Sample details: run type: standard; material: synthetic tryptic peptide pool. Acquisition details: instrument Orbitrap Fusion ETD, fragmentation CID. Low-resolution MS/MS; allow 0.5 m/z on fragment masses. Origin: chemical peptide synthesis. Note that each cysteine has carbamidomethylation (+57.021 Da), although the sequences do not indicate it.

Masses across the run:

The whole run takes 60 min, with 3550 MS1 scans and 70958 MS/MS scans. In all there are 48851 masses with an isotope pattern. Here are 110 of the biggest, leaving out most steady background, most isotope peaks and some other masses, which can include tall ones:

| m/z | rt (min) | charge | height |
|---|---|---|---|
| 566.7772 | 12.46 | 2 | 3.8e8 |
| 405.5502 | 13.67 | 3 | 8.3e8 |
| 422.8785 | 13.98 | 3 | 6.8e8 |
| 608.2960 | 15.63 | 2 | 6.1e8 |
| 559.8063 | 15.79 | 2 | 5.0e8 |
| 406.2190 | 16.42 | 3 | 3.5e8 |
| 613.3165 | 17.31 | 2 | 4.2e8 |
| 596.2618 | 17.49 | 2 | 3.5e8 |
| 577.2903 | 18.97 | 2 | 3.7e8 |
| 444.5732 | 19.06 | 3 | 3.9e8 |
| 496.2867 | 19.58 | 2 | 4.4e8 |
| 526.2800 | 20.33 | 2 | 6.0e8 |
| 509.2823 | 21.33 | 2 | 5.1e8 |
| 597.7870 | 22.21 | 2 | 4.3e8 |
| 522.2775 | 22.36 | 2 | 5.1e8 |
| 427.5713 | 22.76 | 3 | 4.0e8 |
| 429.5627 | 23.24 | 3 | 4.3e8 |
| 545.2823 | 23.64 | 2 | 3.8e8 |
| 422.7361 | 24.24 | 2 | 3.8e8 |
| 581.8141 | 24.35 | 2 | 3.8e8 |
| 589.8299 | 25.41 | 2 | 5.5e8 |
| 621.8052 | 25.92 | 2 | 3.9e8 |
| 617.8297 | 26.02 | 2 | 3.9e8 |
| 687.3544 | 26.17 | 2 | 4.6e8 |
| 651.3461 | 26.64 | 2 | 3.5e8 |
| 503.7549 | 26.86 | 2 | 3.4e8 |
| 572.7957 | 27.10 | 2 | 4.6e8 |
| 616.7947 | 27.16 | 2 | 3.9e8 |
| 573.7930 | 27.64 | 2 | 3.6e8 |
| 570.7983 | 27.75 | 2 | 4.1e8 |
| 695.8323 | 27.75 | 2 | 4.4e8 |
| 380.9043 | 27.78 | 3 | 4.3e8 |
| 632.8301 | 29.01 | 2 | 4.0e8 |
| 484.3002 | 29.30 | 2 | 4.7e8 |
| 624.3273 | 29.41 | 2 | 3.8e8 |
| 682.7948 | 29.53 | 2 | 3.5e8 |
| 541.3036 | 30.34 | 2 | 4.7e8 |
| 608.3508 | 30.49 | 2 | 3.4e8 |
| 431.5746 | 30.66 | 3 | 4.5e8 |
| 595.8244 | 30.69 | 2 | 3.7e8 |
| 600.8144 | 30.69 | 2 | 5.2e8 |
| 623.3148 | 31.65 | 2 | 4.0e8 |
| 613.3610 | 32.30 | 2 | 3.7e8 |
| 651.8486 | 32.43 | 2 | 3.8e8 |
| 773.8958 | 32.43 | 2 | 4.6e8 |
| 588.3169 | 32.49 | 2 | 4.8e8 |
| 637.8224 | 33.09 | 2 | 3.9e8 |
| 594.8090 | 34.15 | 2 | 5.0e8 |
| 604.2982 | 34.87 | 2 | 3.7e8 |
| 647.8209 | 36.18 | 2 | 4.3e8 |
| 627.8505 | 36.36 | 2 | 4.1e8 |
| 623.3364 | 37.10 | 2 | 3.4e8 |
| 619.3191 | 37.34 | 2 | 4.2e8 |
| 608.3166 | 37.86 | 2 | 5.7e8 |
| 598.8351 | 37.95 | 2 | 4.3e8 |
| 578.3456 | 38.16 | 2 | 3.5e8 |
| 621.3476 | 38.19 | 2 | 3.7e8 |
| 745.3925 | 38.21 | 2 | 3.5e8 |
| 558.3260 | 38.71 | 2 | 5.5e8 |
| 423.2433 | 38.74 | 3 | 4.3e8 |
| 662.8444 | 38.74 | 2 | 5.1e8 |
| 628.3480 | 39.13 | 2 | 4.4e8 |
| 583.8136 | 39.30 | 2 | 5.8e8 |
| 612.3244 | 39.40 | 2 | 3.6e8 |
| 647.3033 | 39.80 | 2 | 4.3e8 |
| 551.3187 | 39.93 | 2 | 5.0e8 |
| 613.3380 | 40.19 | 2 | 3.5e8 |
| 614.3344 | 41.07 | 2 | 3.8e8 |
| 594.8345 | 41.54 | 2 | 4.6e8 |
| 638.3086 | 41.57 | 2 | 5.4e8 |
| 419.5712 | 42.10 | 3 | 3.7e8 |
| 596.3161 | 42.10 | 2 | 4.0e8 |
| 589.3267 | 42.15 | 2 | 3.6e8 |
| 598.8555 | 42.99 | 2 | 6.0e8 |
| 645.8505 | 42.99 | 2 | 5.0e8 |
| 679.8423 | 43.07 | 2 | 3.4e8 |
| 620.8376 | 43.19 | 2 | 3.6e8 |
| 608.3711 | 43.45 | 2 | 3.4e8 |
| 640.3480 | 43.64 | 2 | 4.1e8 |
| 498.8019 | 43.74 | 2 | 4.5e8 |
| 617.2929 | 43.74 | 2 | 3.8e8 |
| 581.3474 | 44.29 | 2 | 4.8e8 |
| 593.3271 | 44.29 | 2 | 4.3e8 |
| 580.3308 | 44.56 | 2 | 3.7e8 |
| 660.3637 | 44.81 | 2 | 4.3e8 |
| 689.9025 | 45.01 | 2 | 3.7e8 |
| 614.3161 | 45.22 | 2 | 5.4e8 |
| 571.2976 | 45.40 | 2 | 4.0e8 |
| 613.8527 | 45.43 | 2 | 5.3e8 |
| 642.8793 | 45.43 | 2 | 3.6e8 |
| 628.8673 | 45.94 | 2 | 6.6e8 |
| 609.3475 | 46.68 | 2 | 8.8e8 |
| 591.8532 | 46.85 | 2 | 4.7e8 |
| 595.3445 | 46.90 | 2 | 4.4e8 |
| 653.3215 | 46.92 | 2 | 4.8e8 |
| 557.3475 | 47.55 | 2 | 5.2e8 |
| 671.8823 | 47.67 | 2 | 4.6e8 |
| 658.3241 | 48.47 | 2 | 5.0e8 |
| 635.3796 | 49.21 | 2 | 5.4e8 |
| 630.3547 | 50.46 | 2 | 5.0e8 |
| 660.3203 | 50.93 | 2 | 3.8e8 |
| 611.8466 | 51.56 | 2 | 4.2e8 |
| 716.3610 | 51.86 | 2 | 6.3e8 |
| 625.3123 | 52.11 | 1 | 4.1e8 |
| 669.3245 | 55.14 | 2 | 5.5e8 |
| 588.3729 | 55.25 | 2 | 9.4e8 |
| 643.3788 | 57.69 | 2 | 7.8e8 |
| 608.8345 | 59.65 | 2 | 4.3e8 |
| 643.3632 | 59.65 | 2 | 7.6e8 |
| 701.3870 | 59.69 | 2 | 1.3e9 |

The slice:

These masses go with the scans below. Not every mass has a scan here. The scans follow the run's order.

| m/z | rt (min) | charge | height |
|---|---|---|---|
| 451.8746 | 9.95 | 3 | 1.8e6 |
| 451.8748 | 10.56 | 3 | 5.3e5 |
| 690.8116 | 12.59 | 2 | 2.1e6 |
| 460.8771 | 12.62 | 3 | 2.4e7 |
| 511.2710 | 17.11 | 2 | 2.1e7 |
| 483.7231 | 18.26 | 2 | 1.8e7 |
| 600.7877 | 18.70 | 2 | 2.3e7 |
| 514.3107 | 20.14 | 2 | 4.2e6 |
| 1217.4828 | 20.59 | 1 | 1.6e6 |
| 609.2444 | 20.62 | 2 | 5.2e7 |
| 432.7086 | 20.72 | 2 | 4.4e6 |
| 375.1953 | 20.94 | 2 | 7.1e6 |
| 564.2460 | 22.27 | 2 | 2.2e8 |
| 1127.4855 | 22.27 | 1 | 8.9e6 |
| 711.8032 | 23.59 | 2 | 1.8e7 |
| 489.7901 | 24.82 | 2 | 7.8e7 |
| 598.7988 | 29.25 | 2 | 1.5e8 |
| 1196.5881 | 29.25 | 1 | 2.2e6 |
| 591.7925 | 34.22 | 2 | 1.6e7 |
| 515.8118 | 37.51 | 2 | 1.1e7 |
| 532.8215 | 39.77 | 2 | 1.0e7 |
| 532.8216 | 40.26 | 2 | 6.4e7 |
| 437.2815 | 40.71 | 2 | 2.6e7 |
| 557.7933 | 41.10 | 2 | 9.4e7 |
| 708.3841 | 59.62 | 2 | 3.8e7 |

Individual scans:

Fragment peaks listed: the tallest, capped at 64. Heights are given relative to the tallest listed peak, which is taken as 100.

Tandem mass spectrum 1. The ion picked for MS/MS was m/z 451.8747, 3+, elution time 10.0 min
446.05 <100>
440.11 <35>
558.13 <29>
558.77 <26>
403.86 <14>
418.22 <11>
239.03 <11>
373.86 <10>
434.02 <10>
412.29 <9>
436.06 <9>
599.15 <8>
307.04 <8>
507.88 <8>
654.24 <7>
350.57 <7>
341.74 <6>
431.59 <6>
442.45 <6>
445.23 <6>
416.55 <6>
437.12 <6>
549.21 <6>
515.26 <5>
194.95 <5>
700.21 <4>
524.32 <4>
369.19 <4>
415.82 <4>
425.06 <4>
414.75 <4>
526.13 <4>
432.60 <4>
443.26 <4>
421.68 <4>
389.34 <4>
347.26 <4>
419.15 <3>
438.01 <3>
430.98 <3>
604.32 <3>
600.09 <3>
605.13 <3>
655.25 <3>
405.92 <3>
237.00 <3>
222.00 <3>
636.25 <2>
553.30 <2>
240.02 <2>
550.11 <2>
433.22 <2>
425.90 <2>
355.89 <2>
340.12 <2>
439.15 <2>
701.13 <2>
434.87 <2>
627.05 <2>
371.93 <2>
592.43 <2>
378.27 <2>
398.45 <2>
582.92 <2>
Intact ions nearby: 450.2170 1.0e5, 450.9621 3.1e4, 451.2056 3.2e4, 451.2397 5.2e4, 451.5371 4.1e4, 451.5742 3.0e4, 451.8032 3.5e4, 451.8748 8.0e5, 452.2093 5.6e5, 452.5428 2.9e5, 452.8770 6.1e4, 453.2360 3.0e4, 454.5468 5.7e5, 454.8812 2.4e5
Peptide matches:
- THTGEKTYECK (99%)
Fragment annotation: b2 at 239.03; y2 at 307.04; b3 at 340.12; y5(2+) at 350.57; y10(3+) or y3-18 at 418.22; y3 at 436.06; precursor-18(3+) at 446.05; y8(2+) at 507.88; b5 at 526.13; y9(2+) at 558.13; y4 at 599.15; y4 iso1 at 600.09; b6 at 654.24; b6 iso1 at 655.25; y5 at 700.21; y5 iso1 at 701.13

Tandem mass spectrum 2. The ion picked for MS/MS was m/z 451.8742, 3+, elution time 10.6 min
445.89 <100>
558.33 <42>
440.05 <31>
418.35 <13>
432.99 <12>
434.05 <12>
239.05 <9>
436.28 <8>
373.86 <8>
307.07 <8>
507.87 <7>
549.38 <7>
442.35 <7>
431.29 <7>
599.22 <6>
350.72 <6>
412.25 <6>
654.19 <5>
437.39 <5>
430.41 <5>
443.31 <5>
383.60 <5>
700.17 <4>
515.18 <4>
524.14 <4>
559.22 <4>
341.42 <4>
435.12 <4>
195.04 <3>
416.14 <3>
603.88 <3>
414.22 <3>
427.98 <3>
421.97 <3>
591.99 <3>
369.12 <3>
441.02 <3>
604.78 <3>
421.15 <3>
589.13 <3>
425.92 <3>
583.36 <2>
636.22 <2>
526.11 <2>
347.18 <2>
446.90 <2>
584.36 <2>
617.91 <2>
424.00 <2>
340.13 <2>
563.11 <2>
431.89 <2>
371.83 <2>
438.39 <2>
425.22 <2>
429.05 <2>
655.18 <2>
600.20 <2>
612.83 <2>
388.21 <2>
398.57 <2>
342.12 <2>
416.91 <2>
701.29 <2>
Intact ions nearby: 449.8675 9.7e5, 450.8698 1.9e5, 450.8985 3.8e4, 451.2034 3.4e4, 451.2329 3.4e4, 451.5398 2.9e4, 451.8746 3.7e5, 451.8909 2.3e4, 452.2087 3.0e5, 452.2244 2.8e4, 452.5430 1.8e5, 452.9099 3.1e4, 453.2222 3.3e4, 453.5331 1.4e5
The same precursor as scan 1. The peaks in common include that scan's b3, b5, b6, y2, y3, y4, y5 and y9(2+).
Peptide matches:
- THTGEKTYECK (99%)
Fragment annotation: b2 at 239.05; y2 at 307.07; b3 at 340.13; y10(3+) at 418.35; y3 at 436.28; precursor-18(3+) at 445.89; b5 at 526.11; y9(2+) at 558.33; y4 at 599.22; y4 iso1 at 600.20; b6 at 654.19; b6 iso1 at 655.18; y5 at 700.17; y5 iso1 at 701.29

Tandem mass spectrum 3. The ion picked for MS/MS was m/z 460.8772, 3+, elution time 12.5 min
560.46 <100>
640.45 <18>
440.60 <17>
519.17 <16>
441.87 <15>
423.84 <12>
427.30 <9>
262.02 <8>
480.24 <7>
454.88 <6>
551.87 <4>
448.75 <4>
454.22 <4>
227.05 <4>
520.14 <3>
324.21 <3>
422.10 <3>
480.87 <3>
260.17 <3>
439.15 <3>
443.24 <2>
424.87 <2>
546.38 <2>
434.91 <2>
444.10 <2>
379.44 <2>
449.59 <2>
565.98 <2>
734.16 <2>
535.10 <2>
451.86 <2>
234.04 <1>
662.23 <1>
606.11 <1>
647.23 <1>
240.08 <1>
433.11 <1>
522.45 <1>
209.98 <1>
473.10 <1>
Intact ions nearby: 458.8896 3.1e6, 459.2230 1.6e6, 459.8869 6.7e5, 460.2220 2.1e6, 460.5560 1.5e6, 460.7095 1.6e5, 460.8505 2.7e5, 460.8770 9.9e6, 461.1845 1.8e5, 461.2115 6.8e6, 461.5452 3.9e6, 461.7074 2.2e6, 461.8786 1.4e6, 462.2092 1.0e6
Peptide matches:
- TCCIAQKPSCR (99%)
Fragment annotation: y4(2+) at 260.17; b2 at 262.02; y5(2+) at 324.21; y7(2+) at 423.84; y10(3+) at 427.30; precursor-18(3+) at 454.88; y4 at 519.17; y4 iso1 at 520.14; y9(2+) at 560.46; y10(2+) at 640.45

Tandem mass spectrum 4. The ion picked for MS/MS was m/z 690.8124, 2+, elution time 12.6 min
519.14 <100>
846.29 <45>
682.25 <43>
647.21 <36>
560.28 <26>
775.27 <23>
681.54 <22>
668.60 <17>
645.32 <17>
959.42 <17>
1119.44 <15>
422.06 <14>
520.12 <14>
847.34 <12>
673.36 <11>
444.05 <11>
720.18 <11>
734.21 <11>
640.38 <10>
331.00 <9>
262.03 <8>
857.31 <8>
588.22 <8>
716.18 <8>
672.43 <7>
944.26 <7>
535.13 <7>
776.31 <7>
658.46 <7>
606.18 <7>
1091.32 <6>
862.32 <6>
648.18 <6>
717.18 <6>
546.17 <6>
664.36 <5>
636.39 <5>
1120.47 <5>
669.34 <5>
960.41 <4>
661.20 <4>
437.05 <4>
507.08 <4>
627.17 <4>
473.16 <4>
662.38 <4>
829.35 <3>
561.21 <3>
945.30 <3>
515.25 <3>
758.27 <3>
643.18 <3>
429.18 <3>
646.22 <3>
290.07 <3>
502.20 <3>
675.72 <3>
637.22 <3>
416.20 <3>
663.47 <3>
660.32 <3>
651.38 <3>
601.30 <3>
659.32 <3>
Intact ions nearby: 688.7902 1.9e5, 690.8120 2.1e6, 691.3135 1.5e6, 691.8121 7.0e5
The same neutral mass as scan 3, at another charge and at about the same time. Recurring here: that scan's b2, y4, y9(2+) and y10(2+).
Peptide matches:
- TCCIAQKPSCR (99%)
Fragment annotation: b2 at 262.03; b3 or y3 at 422.06; y4-17 at 502.20; a4 at 507.08; y4 at 519.14; y4 iso1 at 520.12; b4 at 535.13; y9(2+) at 560.28; b5-18 at 588.22; b5 at 606.18; y10(2+) at 640.38; y5 at 647.21; y5 iso1 at 648.18; precursor-18(2+) at 681.54; b6-18 at 716.18; b6 at 734.21; y6-17 at 758.27; y6 at 775.27; y6 iso1 at 776.31; y7-17 at 829.35; y7 at 846.29; y7 iso1 at 847.34; b7 at 862.32; y8 at 959.42; y8 iso1 at 960.41; y9 at 1119.44; y9 iso1 at 1120.47

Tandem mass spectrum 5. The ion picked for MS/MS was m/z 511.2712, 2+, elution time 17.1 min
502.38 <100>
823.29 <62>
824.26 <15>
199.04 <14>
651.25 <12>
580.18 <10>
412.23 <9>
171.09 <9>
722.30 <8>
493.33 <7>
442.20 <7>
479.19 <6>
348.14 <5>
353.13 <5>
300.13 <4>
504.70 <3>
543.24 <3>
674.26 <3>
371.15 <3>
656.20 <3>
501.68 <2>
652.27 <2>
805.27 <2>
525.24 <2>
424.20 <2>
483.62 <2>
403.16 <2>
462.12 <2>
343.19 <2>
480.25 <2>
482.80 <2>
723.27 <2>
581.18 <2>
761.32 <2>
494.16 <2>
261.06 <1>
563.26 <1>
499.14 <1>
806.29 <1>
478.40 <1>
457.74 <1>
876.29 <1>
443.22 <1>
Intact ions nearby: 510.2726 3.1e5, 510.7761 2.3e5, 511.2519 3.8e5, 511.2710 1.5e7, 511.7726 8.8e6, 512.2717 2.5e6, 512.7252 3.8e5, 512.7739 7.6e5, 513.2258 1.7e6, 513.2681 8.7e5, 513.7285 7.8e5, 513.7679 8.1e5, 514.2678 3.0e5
Peptide matches:
- VVTAATMSNK (99%)
Fragment annotation: a2 at 171.09; b2 at 199.04; y2 at 261.06; b3 at 300.13; y3 at 348.14; b4-18 at 353.13; b4 at 371.15; y8(2+) at 412.23; b5-18 at 424.20; b5 at 442.20; b5 iso1 at 443.22; y4 at 479.19; y4 iso1 at 480.25; precursor-18(2+) at 502.38; b6-18 at 525.24; b6 at 543.24; y5 at 580.18; y5 iso1 at 581.18; y6 at 651.25; y6 iso1 at 652.27; b7-18 at 656.20; b7 at 674.26; y7 at 722.30; y7 iso1 at 723.27; b8 at 761.32; y8-18 at 805.27; y8 at 823.29; y8 iso1 at 824.26

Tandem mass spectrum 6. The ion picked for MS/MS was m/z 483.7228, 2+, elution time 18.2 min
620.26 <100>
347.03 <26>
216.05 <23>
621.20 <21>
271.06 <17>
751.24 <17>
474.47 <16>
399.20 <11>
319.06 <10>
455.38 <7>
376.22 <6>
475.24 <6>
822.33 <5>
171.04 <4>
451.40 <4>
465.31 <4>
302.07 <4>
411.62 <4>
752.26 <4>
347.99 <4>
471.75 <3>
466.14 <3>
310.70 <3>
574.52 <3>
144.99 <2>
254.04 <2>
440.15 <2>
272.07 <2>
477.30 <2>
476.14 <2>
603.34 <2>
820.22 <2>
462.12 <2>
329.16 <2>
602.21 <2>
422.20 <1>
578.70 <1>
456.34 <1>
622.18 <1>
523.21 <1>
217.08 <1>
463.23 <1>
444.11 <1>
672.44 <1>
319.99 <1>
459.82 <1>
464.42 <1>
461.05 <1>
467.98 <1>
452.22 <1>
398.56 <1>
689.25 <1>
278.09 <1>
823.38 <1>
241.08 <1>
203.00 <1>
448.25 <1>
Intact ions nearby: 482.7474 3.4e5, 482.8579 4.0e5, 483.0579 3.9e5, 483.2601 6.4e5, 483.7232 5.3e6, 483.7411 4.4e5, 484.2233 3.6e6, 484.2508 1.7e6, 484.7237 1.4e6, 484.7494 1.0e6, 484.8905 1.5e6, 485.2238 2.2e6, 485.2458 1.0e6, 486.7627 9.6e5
Peptide matches:
- SGAMPTGSMK (99%)
Fragment annotation: b2 at 144.99; b3 at 216.05; y6(2+) at 310.70; a4 at 319.06; b4 at 347.03; y7(2+) at 376.22; y8(2+) at 411.62; precursor-18(2+) at 474.47; y6 at 620.26; y6 iso1 at 621.20; y7 at 751.24; y7 iso1 at 752.26; y8 at 822.33; y8 iso1 at 823.38

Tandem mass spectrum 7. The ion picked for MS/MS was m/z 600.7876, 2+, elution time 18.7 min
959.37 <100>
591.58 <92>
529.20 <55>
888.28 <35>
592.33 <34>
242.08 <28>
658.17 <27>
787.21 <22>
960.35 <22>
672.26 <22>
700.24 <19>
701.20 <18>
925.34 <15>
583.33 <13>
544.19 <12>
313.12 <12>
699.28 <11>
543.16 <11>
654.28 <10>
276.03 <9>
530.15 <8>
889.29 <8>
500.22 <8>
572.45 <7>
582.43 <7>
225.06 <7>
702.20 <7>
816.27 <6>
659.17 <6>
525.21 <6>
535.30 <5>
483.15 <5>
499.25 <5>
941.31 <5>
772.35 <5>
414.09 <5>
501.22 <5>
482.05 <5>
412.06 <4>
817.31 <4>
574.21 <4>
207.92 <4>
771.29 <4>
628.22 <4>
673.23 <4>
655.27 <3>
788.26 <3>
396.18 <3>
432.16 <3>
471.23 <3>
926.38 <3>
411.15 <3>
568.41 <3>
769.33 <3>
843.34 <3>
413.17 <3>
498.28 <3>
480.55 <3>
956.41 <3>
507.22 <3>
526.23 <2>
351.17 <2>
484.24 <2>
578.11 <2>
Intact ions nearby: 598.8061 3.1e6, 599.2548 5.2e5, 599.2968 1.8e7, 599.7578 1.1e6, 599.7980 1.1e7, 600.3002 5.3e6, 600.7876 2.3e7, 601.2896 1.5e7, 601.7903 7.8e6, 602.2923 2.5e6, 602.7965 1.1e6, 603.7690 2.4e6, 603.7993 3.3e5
Peptide matches:
- LQATEEPRPC (99%)
Fragment annotation: b2-17 at 225.06; b2 at 242.08; y2 at 276.03; b3 at 313.12; b4-18 at 396.18; y3 at 432.16; b5-18 at 525.21; y4 at 529.20; y4 iso1 at 530.15; b5 at 543.16; y9(2+) at 544.19; precursor-18(2+) at 591.58; b6-18 at 654.28; y5 at 658.17; y5 iso1 at 659.17; b6 at 672.26; b6 iso1 at 673.23; y6 at 787.21; y6 iso1 at 788.26; y7 at 888.28; y7 iso1 at 889.29; b8 at 925.34; b8 iso1 at 926.38; y8-18 at 941.31; y8 at 959.37; y8 iso1 at 960.35

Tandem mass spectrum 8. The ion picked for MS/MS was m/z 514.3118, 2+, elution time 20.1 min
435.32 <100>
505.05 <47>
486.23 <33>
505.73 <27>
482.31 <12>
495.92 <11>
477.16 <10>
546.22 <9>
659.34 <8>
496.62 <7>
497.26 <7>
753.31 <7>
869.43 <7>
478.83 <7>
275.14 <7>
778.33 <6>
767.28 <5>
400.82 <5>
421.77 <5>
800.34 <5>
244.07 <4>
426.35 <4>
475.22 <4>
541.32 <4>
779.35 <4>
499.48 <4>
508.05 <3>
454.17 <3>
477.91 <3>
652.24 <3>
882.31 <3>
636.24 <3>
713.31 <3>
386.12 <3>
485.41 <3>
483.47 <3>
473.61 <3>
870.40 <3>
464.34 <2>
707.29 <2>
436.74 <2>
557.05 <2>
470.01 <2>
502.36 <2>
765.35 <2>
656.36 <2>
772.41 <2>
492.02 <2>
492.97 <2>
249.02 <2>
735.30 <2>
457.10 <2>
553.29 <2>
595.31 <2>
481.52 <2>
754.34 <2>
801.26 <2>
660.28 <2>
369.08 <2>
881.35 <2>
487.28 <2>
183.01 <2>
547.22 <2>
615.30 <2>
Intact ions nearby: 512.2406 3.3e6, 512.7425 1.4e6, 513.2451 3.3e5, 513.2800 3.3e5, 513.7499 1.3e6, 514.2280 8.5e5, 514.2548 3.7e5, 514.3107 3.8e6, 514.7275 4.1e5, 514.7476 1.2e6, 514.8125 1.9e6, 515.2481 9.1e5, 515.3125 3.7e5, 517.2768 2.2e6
Peptide matches:
- ASPLLAAEKK (99%)
Fragment annotation: y2 at 275.14; y8(2+) at 435.32; y4 at 475.22; b5 at 482.31; b5 iso1 at 483.47; precursor-18(2+) at 505.05; y5 at 546.22; y5 iso1 at 547.22; b6 at 553.29; y6 at 659.34; y6 iso1 at 660.28; b8-18 at 735.30; b8 at 753.31; y7 at 772.41; y8 at 869.43; y8 iso1 at 870.40; b9 at 881.35

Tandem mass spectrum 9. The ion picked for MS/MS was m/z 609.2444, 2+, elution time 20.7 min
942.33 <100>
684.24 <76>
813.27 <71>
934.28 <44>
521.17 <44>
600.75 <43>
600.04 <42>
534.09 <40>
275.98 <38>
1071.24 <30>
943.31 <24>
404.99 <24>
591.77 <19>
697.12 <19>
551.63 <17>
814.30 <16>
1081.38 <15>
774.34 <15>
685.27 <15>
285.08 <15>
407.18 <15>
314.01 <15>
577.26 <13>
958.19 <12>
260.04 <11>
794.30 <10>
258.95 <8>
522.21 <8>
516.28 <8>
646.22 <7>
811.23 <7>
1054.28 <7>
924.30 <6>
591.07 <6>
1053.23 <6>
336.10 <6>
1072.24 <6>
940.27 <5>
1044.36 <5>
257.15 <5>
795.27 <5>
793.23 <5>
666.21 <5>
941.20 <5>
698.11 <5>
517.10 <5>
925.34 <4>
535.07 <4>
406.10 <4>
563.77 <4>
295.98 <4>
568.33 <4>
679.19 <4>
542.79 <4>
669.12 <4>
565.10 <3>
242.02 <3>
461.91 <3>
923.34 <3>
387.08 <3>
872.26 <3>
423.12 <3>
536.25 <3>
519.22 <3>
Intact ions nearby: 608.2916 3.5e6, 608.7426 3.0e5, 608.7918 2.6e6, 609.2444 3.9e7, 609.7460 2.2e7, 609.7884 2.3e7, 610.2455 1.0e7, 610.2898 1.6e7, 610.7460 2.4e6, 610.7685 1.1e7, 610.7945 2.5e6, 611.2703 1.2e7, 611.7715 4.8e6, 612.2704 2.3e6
Peptide matches:
- DCEEYNM[Oxidation]IK (99%)
Fragment annotation: y2-18 at 242.02; b2-17 at 258.95; y2 at 260.04; b2 at 275.98; b3-18 at 387.08; b3 at 404.99; b3 iso1 at 406.10; y3 at 407.18; y4 at 521.17; y4 iso1 at 522.21; b4 at 534.09; b4 iso1 at 535.07; y8(2+) at 551.63; precursor-18(2+) at 600.04; y5-18 at 666.21; a5 at 669.12; b5-18 at 679.19; y5 at 684.24; y5 iso1 at 685.27; b5 at 697.12; b5 iso1 at 698.11; b6-18 at 793.23; b6 at 811.23; y6 at 813.27; y6 iso1 at 814.30; y7-18 at 924.30; b7-18 at 940.27; y7 at 942.33; y7 iso1 at 943.31; b7 at 958.19; b8-18 at 1053.23; b8-17 at 1054.28; b8 at 1071.24; b8 iso1 at 1072.24

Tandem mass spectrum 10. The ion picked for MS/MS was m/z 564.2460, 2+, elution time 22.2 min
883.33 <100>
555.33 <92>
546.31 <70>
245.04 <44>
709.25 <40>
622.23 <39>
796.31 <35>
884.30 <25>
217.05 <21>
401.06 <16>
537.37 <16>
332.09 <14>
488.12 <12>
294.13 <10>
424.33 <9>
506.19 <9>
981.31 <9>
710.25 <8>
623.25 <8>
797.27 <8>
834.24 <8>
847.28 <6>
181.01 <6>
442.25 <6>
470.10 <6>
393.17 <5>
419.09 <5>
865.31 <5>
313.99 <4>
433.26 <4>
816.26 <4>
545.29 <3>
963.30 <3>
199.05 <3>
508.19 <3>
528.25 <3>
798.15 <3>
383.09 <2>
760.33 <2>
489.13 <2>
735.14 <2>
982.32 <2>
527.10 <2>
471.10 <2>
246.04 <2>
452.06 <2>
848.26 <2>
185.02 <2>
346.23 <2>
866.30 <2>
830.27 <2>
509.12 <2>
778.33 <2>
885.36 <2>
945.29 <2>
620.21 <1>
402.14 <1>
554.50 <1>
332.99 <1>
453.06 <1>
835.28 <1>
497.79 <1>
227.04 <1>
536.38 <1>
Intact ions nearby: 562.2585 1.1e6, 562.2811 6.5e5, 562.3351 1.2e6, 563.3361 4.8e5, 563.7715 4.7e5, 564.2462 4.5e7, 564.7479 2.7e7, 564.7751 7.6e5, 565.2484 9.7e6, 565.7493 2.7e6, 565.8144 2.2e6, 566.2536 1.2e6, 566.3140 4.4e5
Peptide matches:
- DESSSGGDVFK (99%)
Fragment annotation: a2 at 217.05; b2 at 245.04; y2 at 294.13; b3-18 at 313.99; b3 at 332.09; y3 at 393.17; b4-18 at 401.06; b4-18 iso1 at 402.14; b4 at 419.09; y9(2+) at 442.25; b5-18 at 488.12; b5 at 506.19; y4 at 508.19; precursor-18(2+) at 555.33; y6 at 622.23; y6 iso1 at 623.25; y7 at 709.25; y7 iso1 at 710.25; b8 at 735.14; y8 at 796.31; y8 iso1 at 797.27; b9-18 at 816.26; b9 at 834.24; b9 iso1 at 835.28; y9-18 at 865.31; y9 at 883.33; y9 iso1 at 884.30; b10-18 at 963.30; b10 at 981.31; b10 iso1 at 982.32

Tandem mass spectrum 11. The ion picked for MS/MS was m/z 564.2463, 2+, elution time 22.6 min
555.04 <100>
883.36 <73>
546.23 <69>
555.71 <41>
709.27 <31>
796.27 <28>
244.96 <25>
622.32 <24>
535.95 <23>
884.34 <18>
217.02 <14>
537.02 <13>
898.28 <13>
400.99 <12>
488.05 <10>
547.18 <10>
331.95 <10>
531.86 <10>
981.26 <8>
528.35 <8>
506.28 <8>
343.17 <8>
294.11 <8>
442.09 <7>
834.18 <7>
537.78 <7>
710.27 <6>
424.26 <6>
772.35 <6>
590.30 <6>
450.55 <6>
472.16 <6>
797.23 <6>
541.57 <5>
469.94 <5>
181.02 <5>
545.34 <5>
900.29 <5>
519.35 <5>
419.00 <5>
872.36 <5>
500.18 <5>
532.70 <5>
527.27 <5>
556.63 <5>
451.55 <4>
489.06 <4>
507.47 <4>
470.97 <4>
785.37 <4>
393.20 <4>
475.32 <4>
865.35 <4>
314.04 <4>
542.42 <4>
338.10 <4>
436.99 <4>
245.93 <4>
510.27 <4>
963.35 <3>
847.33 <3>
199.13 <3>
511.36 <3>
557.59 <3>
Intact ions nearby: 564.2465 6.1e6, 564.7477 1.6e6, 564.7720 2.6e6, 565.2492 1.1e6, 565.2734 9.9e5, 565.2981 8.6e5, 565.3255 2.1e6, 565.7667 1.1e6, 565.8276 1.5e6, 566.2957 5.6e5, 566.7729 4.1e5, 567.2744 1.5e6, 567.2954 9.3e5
The same precursor as scan 10 and at about the same time. The peaks in common include that scan's b10, y2, y3, y6, y7, y8, y9 and y9(2+).
Peptide matches:
- DESSSGGDVFK (99%)
Fragment annotation: a2 at 217.02; b2 at 244.96; y2 at 294.11; b3-18 at 314.04; b3 at 331.95; y3 at 393.20; b4-18 at 400.99; b4 at 419.00; y9(2+) at 442.09; b5-18 at 488.05; b5-18 iso1 at 489.06; precursor-18(2+) at 555.04; y6 at 622.32; y7 at 709.27; y7 iso1 at 710.27; y8 at 796.27; y8 iso1 at 797.23; b9 at 834.18; y9-18 at 865.35; y9 at 883.36; y9 iso1 at 884.34; b10-18 at 963.35; b10 at 981.26

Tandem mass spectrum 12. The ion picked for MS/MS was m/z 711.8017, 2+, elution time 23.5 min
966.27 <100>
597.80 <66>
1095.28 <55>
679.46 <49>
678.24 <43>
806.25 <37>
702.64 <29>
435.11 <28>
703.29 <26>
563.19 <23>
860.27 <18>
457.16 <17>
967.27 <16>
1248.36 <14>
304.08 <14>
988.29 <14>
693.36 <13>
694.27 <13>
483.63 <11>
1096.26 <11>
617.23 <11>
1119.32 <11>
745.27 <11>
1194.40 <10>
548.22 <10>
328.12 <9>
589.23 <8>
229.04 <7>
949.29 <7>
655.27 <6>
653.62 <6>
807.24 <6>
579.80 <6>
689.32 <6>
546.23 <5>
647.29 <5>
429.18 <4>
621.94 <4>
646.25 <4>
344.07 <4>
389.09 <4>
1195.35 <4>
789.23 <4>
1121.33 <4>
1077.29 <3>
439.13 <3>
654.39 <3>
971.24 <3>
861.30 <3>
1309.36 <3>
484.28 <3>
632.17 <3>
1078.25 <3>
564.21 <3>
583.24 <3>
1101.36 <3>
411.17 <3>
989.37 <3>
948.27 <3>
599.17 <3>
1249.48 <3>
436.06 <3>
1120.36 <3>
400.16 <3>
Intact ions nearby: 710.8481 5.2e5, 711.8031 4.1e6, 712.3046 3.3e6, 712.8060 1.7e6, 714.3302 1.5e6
Peptide matches:
- LDVECQDQMER (99%)
Fragment annotation: b2 at 229.04; y2 at 304.08; b3 at 328.12; a4 at 429.18; y3 at 435.11; y3 iso1 at 436.06; b4-18 at 439.13; b4 at 457.16; y7(2+) at 483.63; y4-17 at 546.23; y8(2+) at 548.22; y4 at 563.19; y4 iso1 at 564.21; y9(2+) at 597.80; b5-18 at 599.17; b5 at 617.23; y10(2+) at 655.27; y5 at 678.24; precursor-18(2+) at 702.64; b6 at 745.27; y6-17 at 789.23; y6 at 806.25; y6 iso1 at 807.24; b7 at 860.27; b7 iso1 at 861.30; y7-18 at 948.27; y7-17 at 949.29; y7 at 966.27; y7 iso1 at 967.27; b8-17 at 971.24; b8 at 988.29; b8 iso1 at 989.37; y8-18 at 1077.29; y8 at 1095.28; y8 iso1 at 1096.26; b9-18 at 1101.36; b9 at 1119.32; b9 iso1 at 1120.36; y9 at 1194.40; y9 iso1 at 1195.35; b10 at 1248.36; b10 iso1 at 1249.48; y10 at 1309.36

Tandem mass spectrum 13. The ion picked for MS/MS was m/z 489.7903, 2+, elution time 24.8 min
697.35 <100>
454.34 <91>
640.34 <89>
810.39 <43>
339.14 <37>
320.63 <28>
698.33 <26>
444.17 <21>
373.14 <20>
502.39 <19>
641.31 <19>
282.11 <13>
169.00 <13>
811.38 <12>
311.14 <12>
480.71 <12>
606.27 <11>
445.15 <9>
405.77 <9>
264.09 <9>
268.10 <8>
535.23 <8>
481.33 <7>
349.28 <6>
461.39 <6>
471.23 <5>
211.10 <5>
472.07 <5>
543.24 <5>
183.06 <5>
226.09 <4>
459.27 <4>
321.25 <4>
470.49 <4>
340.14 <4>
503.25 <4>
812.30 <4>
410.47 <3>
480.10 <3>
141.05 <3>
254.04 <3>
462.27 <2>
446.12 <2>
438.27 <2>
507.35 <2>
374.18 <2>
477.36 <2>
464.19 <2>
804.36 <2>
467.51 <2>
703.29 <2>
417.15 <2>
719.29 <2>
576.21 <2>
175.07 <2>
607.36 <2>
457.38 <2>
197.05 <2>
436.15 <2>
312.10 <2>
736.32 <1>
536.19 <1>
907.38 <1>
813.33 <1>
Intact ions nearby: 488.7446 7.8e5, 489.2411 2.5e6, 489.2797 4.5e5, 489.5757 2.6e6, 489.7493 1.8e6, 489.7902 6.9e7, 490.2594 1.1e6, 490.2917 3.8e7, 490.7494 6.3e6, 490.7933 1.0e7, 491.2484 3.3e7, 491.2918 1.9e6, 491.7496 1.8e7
Peptide matches:
- APLGPVAPTR (99%)
Fragment annotation: a2 at 141.05; b2 at 169.00; y1 at 175.07; a3 at 254.04; b3-18 at 264.09; b3 at 282.11; a4 at 311.14; y6(2+) at 320.63; b4 at 339.14; y7(2+) at 349.28; y3 at 373.14; y3 iso1 at 374.18; y8(2+) at 405.77; b5 at 436.15; y4 at 444.17; y9(2+) at 454.34; precursor-18(2+) at 480.71; a6 at 507.35; b6 at 535.23; b6 iso1 at 536.19; y5 at 543.24; b7 at 606.27; b7 iso1 at 607.36; y6 at 640.34; y6 iso1 at 641.31; y7 at 697.35; y7 iso1 at 698.33; b8 at 703.29; b9 at 804.36; y8 at 810.39; y8 iso1 at 811.38

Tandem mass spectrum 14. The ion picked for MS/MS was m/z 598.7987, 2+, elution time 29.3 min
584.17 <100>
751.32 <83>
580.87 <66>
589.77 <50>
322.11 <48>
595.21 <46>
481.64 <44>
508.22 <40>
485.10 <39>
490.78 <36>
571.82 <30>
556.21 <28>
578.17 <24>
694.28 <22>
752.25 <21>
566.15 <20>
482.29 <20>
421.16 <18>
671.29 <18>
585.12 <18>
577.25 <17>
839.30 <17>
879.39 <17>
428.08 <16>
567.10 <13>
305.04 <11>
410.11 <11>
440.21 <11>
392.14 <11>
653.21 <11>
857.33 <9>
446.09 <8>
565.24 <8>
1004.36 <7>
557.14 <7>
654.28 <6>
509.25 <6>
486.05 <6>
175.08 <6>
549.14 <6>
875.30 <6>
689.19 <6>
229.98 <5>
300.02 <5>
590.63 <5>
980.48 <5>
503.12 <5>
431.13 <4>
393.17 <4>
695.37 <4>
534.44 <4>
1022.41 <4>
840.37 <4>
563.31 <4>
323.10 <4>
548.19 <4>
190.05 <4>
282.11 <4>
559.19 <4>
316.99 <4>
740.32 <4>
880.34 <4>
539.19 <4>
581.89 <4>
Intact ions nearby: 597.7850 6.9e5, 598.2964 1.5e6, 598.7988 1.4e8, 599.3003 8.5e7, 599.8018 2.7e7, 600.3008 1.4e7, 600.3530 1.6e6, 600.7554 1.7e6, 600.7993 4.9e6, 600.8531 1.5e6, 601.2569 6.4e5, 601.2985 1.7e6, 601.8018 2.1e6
Peptide matches:
- ESTQGVSSVFR (99%)
Fragment annotation: y1 at 175.08; b3-18 at 300.02; y2-17 at 305.04; y2 at 322.11; y3 at 421.16; b4-18 at 428.08; y8(2+) at 440.21; b4 at 446.09; b5-18 at 485.10; y9(2+) at 490.78; b5 at 503.12; y4 at 508.22; y4 iso1 at 509.25; y5-18 at 577.25; y5-17 at 578.17; b6-18 at 584.17; b6-18 iso1 at 585.12; precursor-18(2+) at 589.77; y5 at 595.21; b7-18 at 671.29; b7 at 689.19; y6 at 694.28; y6 iso1 at 695.37; y7 at 751.32; y7 iso1 at 752.25; b9-18 at 857.33; b9 at 875.30; y8 at 879.39; y8 iso1 at 880.34; y9 at 980.48; b10-18 at 1004.36; b10 at 1022.41

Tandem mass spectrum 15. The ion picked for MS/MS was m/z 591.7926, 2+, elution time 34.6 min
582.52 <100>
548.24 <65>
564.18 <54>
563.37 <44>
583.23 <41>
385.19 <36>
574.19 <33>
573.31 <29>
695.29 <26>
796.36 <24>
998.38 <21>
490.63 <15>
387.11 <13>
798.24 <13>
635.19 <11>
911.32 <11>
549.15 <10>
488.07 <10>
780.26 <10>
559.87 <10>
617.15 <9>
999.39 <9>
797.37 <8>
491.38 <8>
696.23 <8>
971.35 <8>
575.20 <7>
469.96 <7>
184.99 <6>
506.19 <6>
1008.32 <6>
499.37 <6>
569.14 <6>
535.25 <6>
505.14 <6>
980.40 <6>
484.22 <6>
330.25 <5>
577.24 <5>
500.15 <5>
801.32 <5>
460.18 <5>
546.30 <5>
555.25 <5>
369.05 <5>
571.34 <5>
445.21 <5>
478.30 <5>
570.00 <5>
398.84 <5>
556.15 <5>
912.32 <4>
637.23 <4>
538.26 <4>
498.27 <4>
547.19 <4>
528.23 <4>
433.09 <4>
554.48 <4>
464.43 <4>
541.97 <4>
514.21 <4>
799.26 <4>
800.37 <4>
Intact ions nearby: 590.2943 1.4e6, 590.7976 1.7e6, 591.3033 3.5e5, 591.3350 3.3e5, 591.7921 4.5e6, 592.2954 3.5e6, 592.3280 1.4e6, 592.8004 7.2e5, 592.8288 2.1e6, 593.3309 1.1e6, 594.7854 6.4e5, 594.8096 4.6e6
Peptide matches:
- SPSDTFYPIR (99%)
Fragment annotation: b2 at 184.99; b4-18 at 369.05; y3 at 385.19; b4 at 387.11; a5 at 460.18; b5 at 488.07; y8-18(2+) at 490.63; y4 at 548.24; y4 iso1 at 549.15; precursor-18(2+) at 582.52; b6-18 at 617.15; b6 at 635.19; y5 at 695.29; y5 iso1 at 696.23; b7-18 at 780.26; y6 at 796.36; y6 iso1 at 797.37; b7 at 798.24; b7 iso1 at 799.26; y7 at 911.32; y7 iso1 at 912.32; y8 at 998.38; y8 iso1 at 999.39; b9 at 1008.32

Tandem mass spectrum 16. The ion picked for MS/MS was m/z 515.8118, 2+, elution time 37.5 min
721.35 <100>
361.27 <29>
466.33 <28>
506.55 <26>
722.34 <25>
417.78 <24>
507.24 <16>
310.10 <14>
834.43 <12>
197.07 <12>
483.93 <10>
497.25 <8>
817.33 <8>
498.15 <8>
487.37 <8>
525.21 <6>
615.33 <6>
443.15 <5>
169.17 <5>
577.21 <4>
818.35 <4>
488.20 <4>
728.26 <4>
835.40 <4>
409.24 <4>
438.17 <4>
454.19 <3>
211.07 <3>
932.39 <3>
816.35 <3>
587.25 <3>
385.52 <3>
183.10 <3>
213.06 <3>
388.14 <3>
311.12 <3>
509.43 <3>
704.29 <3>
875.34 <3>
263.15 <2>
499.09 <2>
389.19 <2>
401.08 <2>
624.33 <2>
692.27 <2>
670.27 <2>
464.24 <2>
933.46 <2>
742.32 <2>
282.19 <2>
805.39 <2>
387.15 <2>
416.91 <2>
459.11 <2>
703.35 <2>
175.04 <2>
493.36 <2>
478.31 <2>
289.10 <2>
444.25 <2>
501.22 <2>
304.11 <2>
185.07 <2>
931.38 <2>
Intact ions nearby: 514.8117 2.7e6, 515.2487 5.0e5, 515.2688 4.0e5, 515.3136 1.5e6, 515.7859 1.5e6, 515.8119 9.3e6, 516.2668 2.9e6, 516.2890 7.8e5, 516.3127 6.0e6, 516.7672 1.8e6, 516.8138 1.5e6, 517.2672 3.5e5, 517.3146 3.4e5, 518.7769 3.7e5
Peptide matches:
- VPIPVHVNR (99%)
Fragment annotation: a2 at 169.17; y1 at 175.04; b2 at 197.07; y4(2+) at 263.15; a3 at 282.19; y2 at 289.10; b3 at 310.10; y6(2+) at 361.27; y3 at 388.14; y7(2+) at 417.78; y8(2+) at 466.33; precursor-18(2+) at 506.55; y4 at 525.21; a6 at 615.33; y5 at 624.33; y6-17 at 704.29; y6 at 721.35; y6 iso1 at 722.34; b7 at 742.32; y7-17 at 817.33; y7-17 iso1 at 818.35; y7 at 834.43; y7 iso1 at 835.40

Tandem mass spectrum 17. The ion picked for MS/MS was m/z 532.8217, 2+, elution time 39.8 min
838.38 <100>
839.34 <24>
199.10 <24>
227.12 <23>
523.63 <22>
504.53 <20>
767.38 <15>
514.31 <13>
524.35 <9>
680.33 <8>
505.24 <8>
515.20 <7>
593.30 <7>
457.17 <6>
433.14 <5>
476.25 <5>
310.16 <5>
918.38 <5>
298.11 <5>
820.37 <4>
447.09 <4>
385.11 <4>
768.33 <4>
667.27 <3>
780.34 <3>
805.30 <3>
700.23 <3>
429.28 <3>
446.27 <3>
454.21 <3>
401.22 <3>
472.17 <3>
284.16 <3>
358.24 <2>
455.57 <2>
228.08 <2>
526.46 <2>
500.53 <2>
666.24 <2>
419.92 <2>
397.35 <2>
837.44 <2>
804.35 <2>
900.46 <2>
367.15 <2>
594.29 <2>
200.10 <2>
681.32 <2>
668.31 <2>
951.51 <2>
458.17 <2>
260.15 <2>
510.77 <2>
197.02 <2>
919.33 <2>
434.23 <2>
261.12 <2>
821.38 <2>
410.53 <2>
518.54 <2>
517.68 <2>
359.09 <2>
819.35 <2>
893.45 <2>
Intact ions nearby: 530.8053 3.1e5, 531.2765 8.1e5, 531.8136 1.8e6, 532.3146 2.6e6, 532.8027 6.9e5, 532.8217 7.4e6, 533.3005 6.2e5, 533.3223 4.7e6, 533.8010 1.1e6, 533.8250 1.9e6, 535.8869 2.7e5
Peptide matches:
- LIASSFSLVK (99%)
Fragment annotation: a2 at 199.10; b2 at 227.12; b3 at 298.11; b4 at 385.11; y4-17 at 429.28; y4 at 446.27; b5-18 at 454.21; b5 at 472.17; y9(2+) at 476.25; precursor-18(2+) at 523.63; y5 at 593.30; y5 iso1 at 594.29; y6 at 680.33; y6 iso1 at 681.32; y7 at 767.38; y7 iso1 at 768.33; y8-18 at 820.37; y8 at 838.38; y8 iso1 at 839.34; b9 at 918.38; b9 iso1 at 919.33

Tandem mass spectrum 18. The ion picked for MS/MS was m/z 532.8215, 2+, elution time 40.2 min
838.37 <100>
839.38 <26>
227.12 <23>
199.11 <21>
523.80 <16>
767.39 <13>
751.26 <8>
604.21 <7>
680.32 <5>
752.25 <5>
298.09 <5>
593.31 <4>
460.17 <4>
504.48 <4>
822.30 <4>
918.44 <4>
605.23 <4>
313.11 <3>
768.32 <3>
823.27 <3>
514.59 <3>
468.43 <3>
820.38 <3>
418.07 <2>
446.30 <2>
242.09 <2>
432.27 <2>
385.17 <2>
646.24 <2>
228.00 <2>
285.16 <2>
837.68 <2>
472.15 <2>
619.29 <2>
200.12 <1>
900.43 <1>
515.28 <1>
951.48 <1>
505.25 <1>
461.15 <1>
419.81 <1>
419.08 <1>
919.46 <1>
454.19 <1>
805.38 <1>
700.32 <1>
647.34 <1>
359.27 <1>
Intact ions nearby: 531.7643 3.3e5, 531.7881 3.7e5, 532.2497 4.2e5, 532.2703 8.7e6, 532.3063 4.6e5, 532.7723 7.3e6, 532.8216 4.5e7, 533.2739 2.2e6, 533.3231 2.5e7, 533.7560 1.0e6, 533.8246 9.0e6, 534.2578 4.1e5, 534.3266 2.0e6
Same precursor as scan 17 and at about the same time. The peaks in common include that scan's b2, b3, b9, y4, y5, y6, y7 and y8.
Peptide matches:
- LIASSFSLVK (99%)
Fragment annotation: a2 at 199.11; b2 at 227.12; b3 at 298.09; y4 at 446.30; precursor-18(2+) at 523.80; y5 at 593.31; b6 at 619.29; y6 at 680.32; y7 at 767.39; y7 iso1 at 768.32; y8-18 at 820.38; y8 at 838.37; y8 iso1 at 839.38; b9 at 918.44; b9 iso1 at 919.46

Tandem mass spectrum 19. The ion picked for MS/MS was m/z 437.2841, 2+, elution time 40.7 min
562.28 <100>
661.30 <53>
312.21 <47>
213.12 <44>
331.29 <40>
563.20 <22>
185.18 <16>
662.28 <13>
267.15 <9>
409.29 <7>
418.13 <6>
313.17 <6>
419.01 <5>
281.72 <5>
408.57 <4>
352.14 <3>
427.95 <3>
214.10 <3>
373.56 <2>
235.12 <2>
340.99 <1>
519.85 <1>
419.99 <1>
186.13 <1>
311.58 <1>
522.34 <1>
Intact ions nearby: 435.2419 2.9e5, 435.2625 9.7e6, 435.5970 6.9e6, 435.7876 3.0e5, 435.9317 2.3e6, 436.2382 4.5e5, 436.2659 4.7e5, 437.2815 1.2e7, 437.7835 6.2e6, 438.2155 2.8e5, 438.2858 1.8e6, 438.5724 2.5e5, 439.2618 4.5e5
Peptide matches:
- IVVPIPVH (90%)
Fragment annotation: a2 at 185.18; b2 at 213.12; y5(2+) at 281.72; b3 at 312.21; y6(2+) at 331.29; y3 at 352.14; b4 at 409.29; b5 at 522.34; y5 at 562.28; y5 iso1 at 563.20; y6 at 661.30; y6 iso1 at 662.28

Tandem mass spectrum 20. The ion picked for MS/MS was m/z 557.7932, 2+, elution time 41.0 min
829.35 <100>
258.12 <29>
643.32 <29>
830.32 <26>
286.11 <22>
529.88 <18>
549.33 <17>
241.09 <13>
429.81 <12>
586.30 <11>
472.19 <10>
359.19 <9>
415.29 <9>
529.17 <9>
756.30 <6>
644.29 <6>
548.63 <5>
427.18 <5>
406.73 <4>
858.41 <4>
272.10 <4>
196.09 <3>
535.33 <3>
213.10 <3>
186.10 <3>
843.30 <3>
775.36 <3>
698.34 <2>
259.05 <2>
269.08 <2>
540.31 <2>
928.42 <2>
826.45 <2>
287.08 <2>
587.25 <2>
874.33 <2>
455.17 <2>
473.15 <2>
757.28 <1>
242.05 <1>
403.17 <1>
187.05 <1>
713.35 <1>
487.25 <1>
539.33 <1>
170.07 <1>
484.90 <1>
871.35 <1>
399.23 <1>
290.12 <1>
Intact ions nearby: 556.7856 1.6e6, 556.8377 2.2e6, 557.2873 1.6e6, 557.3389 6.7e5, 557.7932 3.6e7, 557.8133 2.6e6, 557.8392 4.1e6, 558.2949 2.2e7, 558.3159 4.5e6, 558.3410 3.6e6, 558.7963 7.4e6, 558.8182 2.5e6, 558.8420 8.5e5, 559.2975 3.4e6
Peptide matches:
- WVWGGGLSPR (99%)
Fragment annotation: a2 at 258.12; b2-17 at 269.08; y2 at 272.10; b2 at 286.11; y3 at 359.19; y8(2+) at 415.29; b3 or y4 at 472.19; b4 or y5 at 529.17; y6 at 586.30; y6 iso1 at 587.25; y7 at 643.32; y7 iso1 at 644.29; b7 at 756.30; b7 iso1 at 757.28; y8 at 829.35; y8 iso1 at 830.32; b8 at 843.30

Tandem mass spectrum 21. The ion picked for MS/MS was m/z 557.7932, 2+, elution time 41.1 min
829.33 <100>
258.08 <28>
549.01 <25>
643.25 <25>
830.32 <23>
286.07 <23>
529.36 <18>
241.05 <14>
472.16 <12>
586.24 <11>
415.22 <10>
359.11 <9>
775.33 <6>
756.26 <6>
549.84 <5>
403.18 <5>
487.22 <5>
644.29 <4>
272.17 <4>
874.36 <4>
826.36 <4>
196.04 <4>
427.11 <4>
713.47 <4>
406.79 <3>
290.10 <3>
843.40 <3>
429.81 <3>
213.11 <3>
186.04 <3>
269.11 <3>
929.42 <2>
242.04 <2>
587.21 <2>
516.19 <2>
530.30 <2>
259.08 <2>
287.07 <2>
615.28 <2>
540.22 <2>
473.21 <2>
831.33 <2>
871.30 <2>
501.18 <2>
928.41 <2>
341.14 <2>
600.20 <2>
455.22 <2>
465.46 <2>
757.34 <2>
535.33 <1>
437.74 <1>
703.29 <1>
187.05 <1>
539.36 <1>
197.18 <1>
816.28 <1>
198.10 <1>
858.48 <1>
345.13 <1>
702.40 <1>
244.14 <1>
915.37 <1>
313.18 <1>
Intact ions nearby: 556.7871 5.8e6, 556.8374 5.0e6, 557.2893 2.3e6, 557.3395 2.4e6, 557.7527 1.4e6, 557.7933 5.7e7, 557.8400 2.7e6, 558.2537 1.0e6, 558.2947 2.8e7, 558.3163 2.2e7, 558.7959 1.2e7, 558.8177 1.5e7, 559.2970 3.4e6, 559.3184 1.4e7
Same precursor as scan 20 and at about the same time. The peaks in common include that scan's b2, b7, b8, y2, y3, y8 and y8(2+).
Peptide matches:
- WVWGGGLSPR (99%)
Fragment annotation: a2 at 258.08; y2 at 272.17; b2 at 286.07; y3 at 359.11; y8(2+) at 415.22; b3 or y4 at 472.16; y5 or b4 at 529.36; precursor-18(2+) at 549.01; y6 or b5 at 586.24; a6 at 615.28; y7 or b6 at 643.25; b7 at 756.26; b7 iso1 at 757.34; y8 at 829.33; y8 iso1 at 830.32; b8 at 843.40

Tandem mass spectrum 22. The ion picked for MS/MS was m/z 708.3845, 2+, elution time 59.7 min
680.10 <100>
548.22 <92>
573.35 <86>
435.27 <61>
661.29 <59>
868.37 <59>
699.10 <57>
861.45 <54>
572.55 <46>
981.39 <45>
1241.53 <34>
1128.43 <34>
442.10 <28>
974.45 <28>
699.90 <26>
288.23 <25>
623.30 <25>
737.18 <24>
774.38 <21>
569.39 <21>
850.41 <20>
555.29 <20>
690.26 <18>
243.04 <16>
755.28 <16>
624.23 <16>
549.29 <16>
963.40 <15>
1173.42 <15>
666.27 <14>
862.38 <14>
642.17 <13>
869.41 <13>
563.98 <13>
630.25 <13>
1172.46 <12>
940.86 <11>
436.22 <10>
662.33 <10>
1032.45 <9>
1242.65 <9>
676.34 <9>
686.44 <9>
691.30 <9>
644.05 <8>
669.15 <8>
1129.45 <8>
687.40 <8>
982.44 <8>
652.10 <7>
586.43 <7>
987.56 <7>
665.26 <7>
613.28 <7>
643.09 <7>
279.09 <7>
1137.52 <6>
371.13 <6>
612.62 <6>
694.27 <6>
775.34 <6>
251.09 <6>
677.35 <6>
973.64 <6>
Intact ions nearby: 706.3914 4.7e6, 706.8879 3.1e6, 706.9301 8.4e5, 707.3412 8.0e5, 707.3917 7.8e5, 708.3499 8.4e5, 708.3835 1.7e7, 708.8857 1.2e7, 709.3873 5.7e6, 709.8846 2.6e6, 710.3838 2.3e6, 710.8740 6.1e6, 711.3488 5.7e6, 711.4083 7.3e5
Peptide matches:
- DYYLSLLLM[Oxidation]LR (99%)
Fragment annotation: a2 at 251.09; b2 at 279.09; y2 at 288.23; y3 at 435.27; y3 iso1 at 436.22; b3 at 442.10; y4 at 548.22; y4 iso1 at 549.29; b4 at 555.29; y9(2+) at 569.39; b5 at 642.17; b5 iso1 at 643.09; y5 at 661.29; y5 iso1 at 662.33; precursor-18(2+) at 699.10; b6-18 at 737.18; b6 at 755.28; y6 at 774.38; y6 iso1 at 775.34; b7-18 at 850.41; y7 at 861.45; y7 iso1 at 862.38; b7 at 868.37; b7 iso1 at 869.41; b8-18 at 963.40; y8 at 974.45; b8 at 981.39; b8 iso1 at 982.44; b9 at 1128.43; b9 iso1 at 1129.45; y9 at 1137.52; b10 at 1241.53; b10 iso1 at 1242.65

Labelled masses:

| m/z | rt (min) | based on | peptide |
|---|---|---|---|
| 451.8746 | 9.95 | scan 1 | THTGEKTYECK |
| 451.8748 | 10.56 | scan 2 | THTGEKTYECK |
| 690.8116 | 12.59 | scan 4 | TCCIAQKPSCR |
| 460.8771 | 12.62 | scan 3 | TCCIAQKPSCR |
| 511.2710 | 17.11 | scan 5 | VVTAATMSNK |
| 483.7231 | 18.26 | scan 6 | SGAMPTGSMK |
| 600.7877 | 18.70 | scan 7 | LQATEEPRPC |
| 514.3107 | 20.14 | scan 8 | ASPLLAAEKK |
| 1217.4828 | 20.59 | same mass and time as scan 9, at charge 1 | DCEEYNM[Oxidation]IK |
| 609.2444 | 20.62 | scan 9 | DCEEYNM[Oxidation]IK |
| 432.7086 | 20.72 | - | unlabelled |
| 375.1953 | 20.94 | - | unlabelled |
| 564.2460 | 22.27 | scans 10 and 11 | DESSSGGDVFK |
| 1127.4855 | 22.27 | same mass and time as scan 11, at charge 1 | DESSSGGDVFK |
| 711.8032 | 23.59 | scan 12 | LDVECQDQMER |
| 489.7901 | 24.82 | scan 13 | APLGPVAPTR |
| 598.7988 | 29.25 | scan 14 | ESTQGVSSVFR |
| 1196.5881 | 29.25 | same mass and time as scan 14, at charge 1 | ESTQGVSSVFR |
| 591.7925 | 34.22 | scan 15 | SPSDTFYPIR |
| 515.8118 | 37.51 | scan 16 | VPIPVHVNR |
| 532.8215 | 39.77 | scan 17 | LIASSFSLVK |
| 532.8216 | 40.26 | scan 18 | LIASSFSLVK |
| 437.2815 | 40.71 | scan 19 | IVVPIPVH |
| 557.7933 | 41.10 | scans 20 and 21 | WVWGGGLSPR |
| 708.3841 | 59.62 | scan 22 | DYYLSLLLM[Oxidation]LR |